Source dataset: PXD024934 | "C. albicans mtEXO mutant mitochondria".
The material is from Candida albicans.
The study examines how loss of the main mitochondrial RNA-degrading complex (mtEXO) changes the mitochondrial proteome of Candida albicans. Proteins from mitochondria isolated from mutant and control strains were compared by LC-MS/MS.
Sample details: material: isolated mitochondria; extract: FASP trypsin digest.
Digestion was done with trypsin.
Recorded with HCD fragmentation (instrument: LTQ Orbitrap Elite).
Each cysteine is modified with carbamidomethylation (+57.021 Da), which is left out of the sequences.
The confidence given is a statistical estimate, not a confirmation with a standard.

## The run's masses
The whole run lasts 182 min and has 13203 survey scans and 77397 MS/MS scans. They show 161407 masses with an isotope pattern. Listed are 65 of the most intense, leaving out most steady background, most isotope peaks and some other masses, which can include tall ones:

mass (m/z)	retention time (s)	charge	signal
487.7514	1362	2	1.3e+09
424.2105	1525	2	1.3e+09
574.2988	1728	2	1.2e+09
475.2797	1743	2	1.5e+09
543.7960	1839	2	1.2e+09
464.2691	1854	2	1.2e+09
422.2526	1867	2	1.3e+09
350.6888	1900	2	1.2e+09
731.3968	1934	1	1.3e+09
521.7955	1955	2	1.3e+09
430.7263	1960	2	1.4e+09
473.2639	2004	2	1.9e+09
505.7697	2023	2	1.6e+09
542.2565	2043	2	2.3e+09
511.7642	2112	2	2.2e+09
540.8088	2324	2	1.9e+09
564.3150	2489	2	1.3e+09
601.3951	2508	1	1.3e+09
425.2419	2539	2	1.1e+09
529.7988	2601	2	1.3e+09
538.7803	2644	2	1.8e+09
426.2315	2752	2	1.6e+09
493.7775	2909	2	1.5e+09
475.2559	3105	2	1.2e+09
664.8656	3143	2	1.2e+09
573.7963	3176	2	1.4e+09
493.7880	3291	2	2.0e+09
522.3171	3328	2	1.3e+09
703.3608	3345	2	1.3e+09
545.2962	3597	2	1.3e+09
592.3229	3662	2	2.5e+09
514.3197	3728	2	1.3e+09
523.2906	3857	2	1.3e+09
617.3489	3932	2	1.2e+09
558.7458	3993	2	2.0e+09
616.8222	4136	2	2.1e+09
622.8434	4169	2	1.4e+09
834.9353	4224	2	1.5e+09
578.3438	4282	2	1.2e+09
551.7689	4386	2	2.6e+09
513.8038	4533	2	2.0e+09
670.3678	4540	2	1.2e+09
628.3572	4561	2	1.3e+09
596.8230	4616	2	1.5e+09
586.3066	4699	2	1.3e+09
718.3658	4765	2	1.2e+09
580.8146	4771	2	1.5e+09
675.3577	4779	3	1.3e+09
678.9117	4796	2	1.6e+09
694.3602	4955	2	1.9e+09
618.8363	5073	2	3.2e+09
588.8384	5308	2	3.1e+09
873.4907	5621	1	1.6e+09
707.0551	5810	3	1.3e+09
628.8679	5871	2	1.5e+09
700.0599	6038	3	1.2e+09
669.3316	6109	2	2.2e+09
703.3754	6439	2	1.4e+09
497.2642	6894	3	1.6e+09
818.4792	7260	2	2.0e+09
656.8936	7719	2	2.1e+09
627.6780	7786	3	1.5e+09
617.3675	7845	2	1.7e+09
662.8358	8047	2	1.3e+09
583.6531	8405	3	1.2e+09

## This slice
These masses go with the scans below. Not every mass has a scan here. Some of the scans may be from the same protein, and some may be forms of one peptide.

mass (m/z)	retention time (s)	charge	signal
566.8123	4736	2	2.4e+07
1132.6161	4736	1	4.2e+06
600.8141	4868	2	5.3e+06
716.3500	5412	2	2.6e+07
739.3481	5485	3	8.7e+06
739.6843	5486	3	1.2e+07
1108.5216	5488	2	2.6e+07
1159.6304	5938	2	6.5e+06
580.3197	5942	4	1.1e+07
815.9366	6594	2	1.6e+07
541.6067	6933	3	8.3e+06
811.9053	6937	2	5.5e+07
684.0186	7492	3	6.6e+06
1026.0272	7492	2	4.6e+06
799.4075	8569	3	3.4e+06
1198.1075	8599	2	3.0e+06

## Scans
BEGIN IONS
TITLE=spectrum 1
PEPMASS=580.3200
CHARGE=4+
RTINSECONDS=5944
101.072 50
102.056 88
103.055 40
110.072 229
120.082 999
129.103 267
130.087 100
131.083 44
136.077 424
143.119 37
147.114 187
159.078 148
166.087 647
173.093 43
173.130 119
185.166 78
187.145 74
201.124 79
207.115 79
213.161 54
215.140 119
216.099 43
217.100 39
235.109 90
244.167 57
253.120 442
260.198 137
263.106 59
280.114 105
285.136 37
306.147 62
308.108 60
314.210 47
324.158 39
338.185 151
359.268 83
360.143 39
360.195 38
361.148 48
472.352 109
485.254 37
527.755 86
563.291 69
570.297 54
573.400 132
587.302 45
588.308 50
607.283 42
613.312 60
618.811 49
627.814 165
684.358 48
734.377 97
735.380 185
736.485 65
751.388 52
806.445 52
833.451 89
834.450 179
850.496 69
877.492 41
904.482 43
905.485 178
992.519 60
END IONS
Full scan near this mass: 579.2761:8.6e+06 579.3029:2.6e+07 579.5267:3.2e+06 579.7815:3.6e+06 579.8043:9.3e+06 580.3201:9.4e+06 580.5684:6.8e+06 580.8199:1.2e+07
Peak labels: 101.072 imm(Q); 102.056 imm(E); 110.072 imm(H); 120.082 imm(F); 129.103 y1-18; 130.087 y1-17; 131.083 internal SA-28; 136.077 imm(Y); 147.114 y1; 159.078 internal SA; 173.130 a2; 185.166 internal LV-28; 187.145 internal IT-28; 201.124 b2; 213.161 internal LV; 215.140 internal IT; 216.099 internal TN; 260.198 y2; 285.136 internal HF; 314.210 internal TLV; 338.185 b3; 359.268 y3; 472.352 y4; 485.254 b4; 563.291 b10^2+; 573.400 y5; 613.312 b5; 618.811 b11-18^2+; 627.814 b11^2+; 684.358 b12^2+
Likeliest peptide: TVHFQKPSAEEITNYTLVLK (99%)
Further peaks fit a co-eluting peptide: KVTEEFVASF, 2+, precursor 578.80. Ions: 166.087 y1; 253.120 y2; 324.158 y3; 570.297 y5; 734.377 b6; 833.451 b7; 904.482 b8

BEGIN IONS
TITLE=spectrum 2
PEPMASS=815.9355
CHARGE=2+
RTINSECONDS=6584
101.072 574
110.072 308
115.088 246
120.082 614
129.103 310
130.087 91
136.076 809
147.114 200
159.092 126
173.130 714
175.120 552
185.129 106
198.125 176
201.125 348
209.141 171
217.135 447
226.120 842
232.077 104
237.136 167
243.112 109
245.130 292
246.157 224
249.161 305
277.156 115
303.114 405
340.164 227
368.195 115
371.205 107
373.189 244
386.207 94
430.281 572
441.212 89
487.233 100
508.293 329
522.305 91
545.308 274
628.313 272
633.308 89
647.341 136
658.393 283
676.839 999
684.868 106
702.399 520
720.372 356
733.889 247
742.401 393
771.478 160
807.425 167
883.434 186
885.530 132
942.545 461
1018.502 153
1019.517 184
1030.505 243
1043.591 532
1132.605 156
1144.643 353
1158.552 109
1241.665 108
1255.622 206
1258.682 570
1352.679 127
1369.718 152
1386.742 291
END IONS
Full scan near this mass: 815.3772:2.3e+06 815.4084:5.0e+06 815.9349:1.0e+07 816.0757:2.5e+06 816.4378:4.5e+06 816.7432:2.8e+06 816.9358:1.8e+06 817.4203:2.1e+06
Peak labels: 101.072 imm(Q); 120.082 imm(F); 175.120 y1; 185.129 internal AI; 198.125 internal PQ-28; 217.135 a2; 226.120 internal PQ; 243.112 internal QN; 245.130 b2; 246.157 y2; 340.164 internal PQN; 373.189 b3; 386.207 internal TGNL; 430.281 y4; 441.212 internal PQNT; 487.233 b4; 545.308 y5; 658.393 y6; 684.868 y13-18^2+; 733.889 y14-17^2+; 742.401 y14^2+; 771.478 y7; 807.425 p-17^2+; 942.545 y9; 1043.591 y10; 1144.643 y11; 1241.665 y12-17; 1258.682 y12; 1369.718 y13-17; 1386.742 y13
Likeliest peptide: FPQNTTGNLIDAIAR (99%)
Further peaks fit a co-eluting peptide: YIPPQFYPDGYLR, 2+, precursor 814.91. Ions: 277.156 b2; 508.293 y4; 720.372 y6; 883.434 y7; 1030.505 y8; 1255.622 y10; 1352.679 y11

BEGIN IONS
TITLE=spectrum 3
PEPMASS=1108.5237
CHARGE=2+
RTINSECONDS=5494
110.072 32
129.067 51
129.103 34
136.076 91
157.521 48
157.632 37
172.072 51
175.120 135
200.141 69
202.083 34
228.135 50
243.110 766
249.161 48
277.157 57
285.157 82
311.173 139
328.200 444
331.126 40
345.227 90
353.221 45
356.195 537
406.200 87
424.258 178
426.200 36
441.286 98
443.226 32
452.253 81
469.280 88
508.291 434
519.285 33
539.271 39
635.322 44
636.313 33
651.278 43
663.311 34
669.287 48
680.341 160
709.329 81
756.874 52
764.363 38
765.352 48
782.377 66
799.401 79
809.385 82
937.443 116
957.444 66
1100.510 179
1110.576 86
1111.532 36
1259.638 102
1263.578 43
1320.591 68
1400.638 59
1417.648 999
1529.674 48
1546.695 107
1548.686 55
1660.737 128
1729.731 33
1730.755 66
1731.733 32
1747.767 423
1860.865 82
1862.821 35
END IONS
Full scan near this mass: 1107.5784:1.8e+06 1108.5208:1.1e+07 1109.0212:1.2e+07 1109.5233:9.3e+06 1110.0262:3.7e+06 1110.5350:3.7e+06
Peak labels: 129.067 b2; 136.076 imm(Y); 172.072 internal GN; 175.120 y1; 200.141 internal NL-28; 202.083 internal SN; 228.135 internal NL; 243.110 b3; 285.157 internal GNL; 328.200 y3-17; 331.126 internal SNE; 345.227 y3; 356.195 b4; 441.286 a5; 452.253 b5-17; 469.280 b5; 508.291 y4; 663.311 y6-17; 680.341 y6; 709.329 y12^2+; 782.377 b8-17; 799.401 b8; 809.385 y7; 937.443 y8; 1100.510 y9; 1263.578 y10; 1320.591 y11; 1417.648 y12; 1529.674 y13-17; 1546.695 y13; 1660.737 y14; 1730.755 y15-17; 1747.767 y15; 1860.865 y16
Likeliest peptide: AGNLISNEPGYYQEGDYGIR (99%)

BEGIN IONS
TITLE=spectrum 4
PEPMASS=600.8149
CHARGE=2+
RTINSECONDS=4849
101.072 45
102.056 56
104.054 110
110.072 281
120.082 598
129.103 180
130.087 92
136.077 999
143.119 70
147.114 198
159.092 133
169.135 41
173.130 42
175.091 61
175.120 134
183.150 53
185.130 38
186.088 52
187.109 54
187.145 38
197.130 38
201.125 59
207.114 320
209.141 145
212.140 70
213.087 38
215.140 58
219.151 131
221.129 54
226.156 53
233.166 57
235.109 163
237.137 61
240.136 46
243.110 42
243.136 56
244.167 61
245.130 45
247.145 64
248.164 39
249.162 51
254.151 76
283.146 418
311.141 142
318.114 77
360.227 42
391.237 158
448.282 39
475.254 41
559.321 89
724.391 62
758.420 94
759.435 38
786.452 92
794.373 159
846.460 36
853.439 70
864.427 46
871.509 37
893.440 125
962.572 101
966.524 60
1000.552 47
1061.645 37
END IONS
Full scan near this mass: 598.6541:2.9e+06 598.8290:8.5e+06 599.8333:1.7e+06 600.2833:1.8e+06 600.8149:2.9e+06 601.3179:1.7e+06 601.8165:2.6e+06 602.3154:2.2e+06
Peak labels: 102.056 imm(E); 120.082 imm(F); 129.103 y1-18; 130.087 y1-17; 136.077 imm(Y); 147.114 y1; 207.114 a2; 235.109 b2; 248.164 y2; 448.282 y4; 475.254 y8-17^2+; 559.321 y5-18; 724.391 y6; 853.439 y7; 966.524 y8
Likeliest peptide: AYLEFETVTK (99%)

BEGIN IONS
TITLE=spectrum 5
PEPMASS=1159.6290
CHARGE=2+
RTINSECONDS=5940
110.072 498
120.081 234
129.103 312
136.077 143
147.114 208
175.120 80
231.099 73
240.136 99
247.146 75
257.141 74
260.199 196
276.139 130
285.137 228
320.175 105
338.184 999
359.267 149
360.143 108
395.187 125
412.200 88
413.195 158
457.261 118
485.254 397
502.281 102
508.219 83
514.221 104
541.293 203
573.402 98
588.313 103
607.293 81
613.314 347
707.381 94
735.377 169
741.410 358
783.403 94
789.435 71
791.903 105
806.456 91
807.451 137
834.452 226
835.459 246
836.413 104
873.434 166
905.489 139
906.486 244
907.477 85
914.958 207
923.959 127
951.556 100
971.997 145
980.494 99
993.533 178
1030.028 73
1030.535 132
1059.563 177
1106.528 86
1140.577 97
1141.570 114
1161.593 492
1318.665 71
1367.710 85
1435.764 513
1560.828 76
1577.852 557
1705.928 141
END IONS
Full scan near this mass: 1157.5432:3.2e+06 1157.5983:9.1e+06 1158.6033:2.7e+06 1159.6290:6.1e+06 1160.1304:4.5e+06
Same neutral mass as scan 1, at another charge and at about the same time. Recurring here: scan 1's b3, b4, b5, y1, y2, y3 and y5.
Peak labels: 110.072 imm(H); 120.081 imm(F); 129.103 y1-18; 136.077 imm(Y); 147.114 y1; 257.141 internal HF-28; 260.199 y2; 285.137 internal HF; 320.175 b3-18; 338.184 b3; 359.267 y3; 413.195 internal HFQ; 457.261 a4; 485.254 b4; 514.221 internal PSAEE; 541.293 internal HFQK; 573.402 y5; 613.314 b5; 741.410 b6; 789.435 y14^2+; 791.903 b14^2+; 873.434 b15^2+; 907.477 b8-18; 914.958 b16-18^2+; 923.959 b16^2+; 951.556 y8; 971.997 b17-17^2+; 980.494 b17^2+; 1030.028 b18^2+; 1030.535 b18^2+ iso1; 1059.563 y18^2+; 1367.710 b12; 1560.828 y14-17; 1577.852 y14
Likeliest peptide: TVHFQKPSAEEITNYTLVLK (99%)

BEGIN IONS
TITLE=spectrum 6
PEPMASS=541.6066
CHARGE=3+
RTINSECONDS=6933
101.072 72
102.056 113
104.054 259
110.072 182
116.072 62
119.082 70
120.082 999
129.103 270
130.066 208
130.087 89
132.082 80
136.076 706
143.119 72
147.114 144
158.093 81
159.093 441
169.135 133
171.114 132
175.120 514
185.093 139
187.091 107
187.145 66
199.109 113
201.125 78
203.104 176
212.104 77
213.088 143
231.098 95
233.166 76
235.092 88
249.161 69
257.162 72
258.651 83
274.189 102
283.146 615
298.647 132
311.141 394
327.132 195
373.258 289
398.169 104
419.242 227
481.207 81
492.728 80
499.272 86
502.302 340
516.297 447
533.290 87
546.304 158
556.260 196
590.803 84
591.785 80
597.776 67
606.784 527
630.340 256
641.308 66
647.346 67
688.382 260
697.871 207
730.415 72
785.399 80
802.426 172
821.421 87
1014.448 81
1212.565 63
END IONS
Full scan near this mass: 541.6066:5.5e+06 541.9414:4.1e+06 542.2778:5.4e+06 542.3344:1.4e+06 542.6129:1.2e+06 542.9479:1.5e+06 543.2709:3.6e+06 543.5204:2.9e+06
Peak labels: 102.056 imm(E); 120.082 imm(F); 136.076 imm(Y); 158.093 y1-17; 159.093 imm(W); 175.120 y1; 185.093 internal PD-28; 213.088 internal PD; 257.162 y2-17; 274.189 y2; 283.146 a2; 311.141 b2; 327.132 internal PDN; 373.258 y3; 398.169 internal PDNA; 502.302 y4; 591.785 y10-17^2+; 688.382 y5; 785.399 y6-17; 802.426 y6
Likeliest peptide: FYIPDNANWEVVR (99%)

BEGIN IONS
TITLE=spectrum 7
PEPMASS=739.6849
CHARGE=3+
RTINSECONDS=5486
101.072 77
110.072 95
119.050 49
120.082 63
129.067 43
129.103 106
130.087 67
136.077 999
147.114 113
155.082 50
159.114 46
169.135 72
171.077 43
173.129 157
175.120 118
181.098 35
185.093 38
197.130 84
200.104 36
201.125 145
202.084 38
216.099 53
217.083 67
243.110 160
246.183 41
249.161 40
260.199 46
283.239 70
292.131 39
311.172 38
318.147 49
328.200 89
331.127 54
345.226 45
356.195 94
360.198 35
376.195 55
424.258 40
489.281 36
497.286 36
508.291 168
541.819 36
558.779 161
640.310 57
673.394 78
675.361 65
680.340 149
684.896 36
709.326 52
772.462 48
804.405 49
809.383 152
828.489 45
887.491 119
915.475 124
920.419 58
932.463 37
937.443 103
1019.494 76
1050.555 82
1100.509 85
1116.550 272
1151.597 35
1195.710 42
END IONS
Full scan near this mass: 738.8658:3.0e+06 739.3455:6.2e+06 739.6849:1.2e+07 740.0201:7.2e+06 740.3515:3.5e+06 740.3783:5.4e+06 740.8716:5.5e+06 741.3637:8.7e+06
Peak labels: 101.072 a2; 129.067 b2; 136.077 imm(Y); 155.082 internal PG; 173.129 internal IS-28; 175.120 y1; 201.125 internal IS; 202.084 internal SN; 243.110 b3; 292.131 internal YQ; 318.147 internal PGY; 328.200 y3-17; 331.127 internal SNE; 345.226 y3; 356.195 b4; 508.291 y4; 680.340 y6; 709.326 y12^2+; 809.383 y7; 920.419 y8-17; 937.443 y8; 1100.509 y9
Likeliest peptide: AGNLISNEPGYYQEGDYGIR selected as M+1 (99%)

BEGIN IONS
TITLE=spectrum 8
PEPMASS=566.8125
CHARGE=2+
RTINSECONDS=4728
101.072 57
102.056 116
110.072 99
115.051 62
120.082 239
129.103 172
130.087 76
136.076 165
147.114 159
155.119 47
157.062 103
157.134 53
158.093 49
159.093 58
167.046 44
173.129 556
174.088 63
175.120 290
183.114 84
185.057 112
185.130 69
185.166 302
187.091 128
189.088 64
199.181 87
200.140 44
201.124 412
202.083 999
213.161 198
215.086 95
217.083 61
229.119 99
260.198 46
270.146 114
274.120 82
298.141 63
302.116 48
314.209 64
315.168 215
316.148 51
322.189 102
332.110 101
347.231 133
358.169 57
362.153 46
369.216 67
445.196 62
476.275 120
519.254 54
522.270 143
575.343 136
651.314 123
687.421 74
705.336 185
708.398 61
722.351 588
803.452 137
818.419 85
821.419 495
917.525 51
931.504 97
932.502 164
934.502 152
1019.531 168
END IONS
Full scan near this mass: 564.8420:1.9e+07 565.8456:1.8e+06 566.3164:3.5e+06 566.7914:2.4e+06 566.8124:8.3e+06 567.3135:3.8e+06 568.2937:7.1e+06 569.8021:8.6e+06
Peak labels: 102.056 imm(E); 129.103 y1-18; 130.087 y1-17; 147.114 y1; 173.129 a2; 183.114 b2-18; 201.124 b2; 260.198 y2; 332.110 internal SED; 347.231 y3; 445.196 b4; 476.275 y4; 575.343 y5; 803.452 y7; 932.502 y8; 1019.531 y9
Likeliest peptide: LSEDIVESLK (99%)

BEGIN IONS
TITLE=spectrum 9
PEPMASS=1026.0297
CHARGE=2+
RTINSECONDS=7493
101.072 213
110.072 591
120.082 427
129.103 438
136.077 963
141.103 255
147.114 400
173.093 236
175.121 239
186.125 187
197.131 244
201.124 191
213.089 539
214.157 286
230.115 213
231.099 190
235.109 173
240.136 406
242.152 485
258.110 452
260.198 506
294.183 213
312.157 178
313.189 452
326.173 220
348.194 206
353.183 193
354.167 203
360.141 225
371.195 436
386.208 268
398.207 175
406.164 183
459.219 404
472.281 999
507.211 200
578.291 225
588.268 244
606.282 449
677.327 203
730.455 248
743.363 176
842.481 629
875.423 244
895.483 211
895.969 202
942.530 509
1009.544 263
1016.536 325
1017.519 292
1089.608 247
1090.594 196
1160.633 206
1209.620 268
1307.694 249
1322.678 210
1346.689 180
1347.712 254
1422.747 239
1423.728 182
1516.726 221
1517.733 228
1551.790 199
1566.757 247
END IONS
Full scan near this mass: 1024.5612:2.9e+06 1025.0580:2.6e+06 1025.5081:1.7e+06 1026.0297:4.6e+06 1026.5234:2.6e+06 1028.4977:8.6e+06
Peak labels: 101.072 a1; 120.082 imm(F); 129.103 y1-18; 147.114 y1; 230.115 a2; 258.110 b2; 294.183 y2; 353.183 b3-18; 354.167 b3-17; 371.195 b3; 1566.757 y13
Likeliest peptide: QELIDEIEADEKLTEFK selected as M+1 (85%)

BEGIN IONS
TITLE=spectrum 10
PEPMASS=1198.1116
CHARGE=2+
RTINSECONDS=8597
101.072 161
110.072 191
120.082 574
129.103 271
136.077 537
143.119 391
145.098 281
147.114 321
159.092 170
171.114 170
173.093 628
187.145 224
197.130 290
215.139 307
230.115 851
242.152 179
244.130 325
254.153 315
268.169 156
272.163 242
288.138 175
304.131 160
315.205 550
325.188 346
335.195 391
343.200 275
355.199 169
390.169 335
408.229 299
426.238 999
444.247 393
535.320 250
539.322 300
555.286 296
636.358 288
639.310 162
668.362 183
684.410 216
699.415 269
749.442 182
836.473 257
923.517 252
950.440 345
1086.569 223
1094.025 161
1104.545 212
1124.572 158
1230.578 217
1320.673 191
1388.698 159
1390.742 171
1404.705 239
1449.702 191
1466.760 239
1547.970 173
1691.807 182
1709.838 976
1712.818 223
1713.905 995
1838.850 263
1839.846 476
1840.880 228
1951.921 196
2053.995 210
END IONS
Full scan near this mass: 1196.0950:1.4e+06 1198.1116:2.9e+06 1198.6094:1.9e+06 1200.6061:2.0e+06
Peak labels: 120.082 imm(F); 129.103 y1-18; 136.077 imm(Y); 143.119 internal GI-28; 145.098 a2; 147.114 y1; 171.114 internal GI; 173.093 b2; 187.145 internal IT-28; 197.130 internal IT-18; 215.139 internal IT; 230.115 b3; 242.152 internal AGI; 254.153 internal GIT-18; 272.163 internal GIT; 315.205 a4; 325.188 b4-18; 335.195 y3; 343.200 b4; 390.169 internal EPY; 426.238 b5-18; 444.247 b5; 539.322 b6-18; 636.358 y6; 668.362 b7-18; 749.442 y7; 836.473 y8; 923.517 y9; 1086.569 y10; 1320.673 y12; 1449.702 y13; 1691.807 y15-18; 1709.838 y15; 1838.850 y16; 1839.846 y16 iso1
Likeliest peptide: TAGITIEPYESFYSSLTTVSTK (99%)

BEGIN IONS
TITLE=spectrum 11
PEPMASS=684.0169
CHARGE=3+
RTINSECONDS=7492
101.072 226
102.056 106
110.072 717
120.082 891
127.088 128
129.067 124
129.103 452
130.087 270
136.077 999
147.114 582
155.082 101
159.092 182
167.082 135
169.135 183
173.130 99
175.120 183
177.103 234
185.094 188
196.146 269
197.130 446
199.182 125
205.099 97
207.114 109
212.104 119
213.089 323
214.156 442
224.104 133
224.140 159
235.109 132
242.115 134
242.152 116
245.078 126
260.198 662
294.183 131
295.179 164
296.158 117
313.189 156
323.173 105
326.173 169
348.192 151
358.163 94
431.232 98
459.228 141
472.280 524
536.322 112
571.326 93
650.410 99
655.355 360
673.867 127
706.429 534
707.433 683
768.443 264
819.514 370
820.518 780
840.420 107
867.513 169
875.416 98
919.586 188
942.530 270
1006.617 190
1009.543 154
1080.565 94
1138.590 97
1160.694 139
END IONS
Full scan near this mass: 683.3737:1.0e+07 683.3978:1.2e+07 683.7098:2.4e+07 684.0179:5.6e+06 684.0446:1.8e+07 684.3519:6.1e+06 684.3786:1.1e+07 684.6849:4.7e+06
Peak labels: 101.072 a1; 102.056 imm(E); 120.082 imm(F); 129.103 y1-18; 130.087 y1-17; 147.114 y1; 294.183 y2; 840.420 y14^2+; 1080.565 y9
Likeliest peptide: QELIDEIEADEKLTEFK (85%)

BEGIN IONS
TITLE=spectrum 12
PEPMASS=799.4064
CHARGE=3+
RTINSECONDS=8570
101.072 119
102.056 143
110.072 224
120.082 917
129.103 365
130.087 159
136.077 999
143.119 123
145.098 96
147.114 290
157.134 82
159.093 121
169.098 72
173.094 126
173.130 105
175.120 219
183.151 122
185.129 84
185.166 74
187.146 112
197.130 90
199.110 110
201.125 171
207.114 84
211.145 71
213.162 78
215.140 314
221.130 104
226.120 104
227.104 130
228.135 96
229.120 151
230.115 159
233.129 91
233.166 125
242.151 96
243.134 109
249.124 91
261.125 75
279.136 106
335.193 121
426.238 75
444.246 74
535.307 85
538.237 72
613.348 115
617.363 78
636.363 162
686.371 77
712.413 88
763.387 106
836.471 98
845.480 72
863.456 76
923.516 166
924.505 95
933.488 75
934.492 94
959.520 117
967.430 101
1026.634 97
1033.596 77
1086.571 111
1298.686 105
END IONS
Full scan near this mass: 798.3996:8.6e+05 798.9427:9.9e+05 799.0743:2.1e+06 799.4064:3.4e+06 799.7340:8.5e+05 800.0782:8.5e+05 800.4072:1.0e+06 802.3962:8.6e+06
Peak labels: 102.056 imm(E); 120.082 imm(F); 129.103 y1-18; 130.087 y1-17; 136.077 imm(Y); 145.098 a2; 147.114 y1; 159.093 y3-18^2+; 173.094 b2; 173.130 internal SL-28; 187.146 internal IT-28; 197.130 internal IT-18; 199.110 internal EP-28; 201.125 internal SL; 215.140 internal IT; 227.104 internal EP; 230.115 b3; 233.129 internal PY-28; 242.151 internal AGI; 243.134 internal IE; 261.125 internal PY; 335.193 y3; 426.238 b5-18; 444.246 b5; 535.307 y5; 636.363 y6; 686.371 b7; 836.471 y8; 923.516 y9; 1086.571 y10
Likeliest peptide: TAGITIEPYESFYSSLTTVSTK selected as M+1 (99%)

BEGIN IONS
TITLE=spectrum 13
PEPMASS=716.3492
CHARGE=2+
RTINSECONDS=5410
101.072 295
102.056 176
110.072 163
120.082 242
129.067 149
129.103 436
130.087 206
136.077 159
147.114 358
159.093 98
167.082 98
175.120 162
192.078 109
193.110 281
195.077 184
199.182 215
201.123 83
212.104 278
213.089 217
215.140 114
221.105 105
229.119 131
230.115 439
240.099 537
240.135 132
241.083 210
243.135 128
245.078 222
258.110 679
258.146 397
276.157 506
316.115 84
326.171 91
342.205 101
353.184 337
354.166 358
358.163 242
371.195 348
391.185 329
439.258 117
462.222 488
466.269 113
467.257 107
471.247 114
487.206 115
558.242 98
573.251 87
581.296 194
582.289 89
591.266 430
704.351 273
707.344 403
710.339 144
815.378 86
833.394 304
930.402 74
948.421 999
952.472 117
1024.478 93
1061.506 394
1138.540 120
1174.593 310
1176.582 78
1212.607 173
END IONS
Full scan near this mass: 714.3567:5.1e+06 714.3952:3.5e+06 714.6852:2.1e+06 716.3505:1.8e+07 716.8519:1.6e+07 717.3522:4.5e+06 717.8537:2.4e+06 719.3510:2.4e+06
Peak labels: 101.072 a1; 102.056 imm(E); 129.103 y1-18; 130.087 y1-17; 147.114 y1; 201.123 internal ID-28; 215.140 internal EL-28; 229.119 internal ID; 230.115 a2; 240.099 b2-18; 241.083 b2-17; 243.135 internal EL; 245.078 internal DE; 258.110 b2; 258.146 y2-18; 276.157 y2; 316.115 internal EAD; 342.205 internal LID; 353.184 b3-18; 354.166 b3-17; 358.163 internal IDE; 371.195 b3; 391.185 y3; 462.222 y4; 466.269 b4-18; 467.257 b4-17; 471.247 internal ELID; 487.206 internal DEIE; 573.251 y5-18; 581.296 b5-18; 591.266 y5; 704.351 y6; 707.344 p-18^2+; 710.339 b6-18; 815.378 y7-18; 833.394 y7; 930.402 y8-18; 948.421 y8; 952.472 b8-18; 1061.506 y9; 1138.540 b10-18; 1174.593 y10
Likeliest peptide: QELIDEIEADEK (99%)

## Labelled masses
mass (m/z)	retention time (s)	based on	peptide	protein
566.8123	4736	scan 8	LSEDIVESLK	Xaa-Pro aminopeptidase (A0A1D8PG26)
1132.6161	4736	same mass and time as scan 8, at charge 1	LSEDIVESLK	Xaa-Pro aminopeptidase (A0A1D8PG26)
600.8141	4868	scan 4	AYLEFETVTK	Xaa-Pro aminopeptidase (A0A1D8PG26)
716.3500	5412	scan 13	QELIDEIEADEK	Xaa-Pro aminopeptidase (A0A1D8PG26)
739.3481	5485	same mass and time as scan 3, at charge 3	AGNLISNEPGYYQEGDYGIR	Xaa-Pro aminopeptidase (A0A1D8PG26)
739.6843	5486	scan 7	AGNLISNEPGYYQEGDYGIR selected as M+1	Xaa-Pro aminopeptidase (A0A1D8PG26)
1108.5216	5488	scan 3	AGNLISNEPGYYQEGDYGIR	Xaa-Pro aminopeptidase (A0A1D8PG26)
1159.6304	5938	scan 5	TVHFQKPSAEEITNYTLVLK	Xaa-Pro aminopeptidase (A0A1D8PG26)
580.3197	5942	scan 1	TVHFQKPSAEEITNYTLVLK	Xaa-Pro aminopeptidase (A0A1D8PG26)
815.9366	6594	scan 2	FPQNTTGNLIDAIAR	Xaa-Pro aminopeptidase (A0A1D8PG26)
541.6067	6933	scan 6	FYIPDNANWEVVR	Xaa-Pro aminopeptidase (A0A1D8PG26)
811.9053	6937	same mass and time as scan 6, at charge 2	FYIPDNANWEVVR	Xaa-Pro aminopeptidase (A0A1D8PG26)
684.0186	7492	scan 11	QELIDEIEADEKLTEFK	Xaa-Pro aminopeptidase (A0A1D8PG26)
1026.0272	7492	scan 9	QELIDEIEADEKLTEFK selected as M+1	Xaa-Pro aminopeptidase (A0A1D8PG26)
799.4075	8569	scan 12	TAGITIEPYESFYSSLTTVSTK selected as M+1	Xaa-Pro aminopeptidase (A0A1D8PG26)
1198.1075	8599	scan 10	TAGITIEPYESFYSSLTTVSTK	Xaa-Pro aminopeptidase (A0A1D8PG26)

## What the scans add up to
- Scans 1, 2, 3, 4, 5, 6, 7, 8, 9, 10, 11, 12 and 13: 9 peptides of Xaa-Pro aminopeptidase (CAALFM_C200360CA, A0A1D8PG26). These scans cover residues 328-359, 367-379, 433-449, 509-528, 538-552, 596-615 and 633-642 of its 699 residues.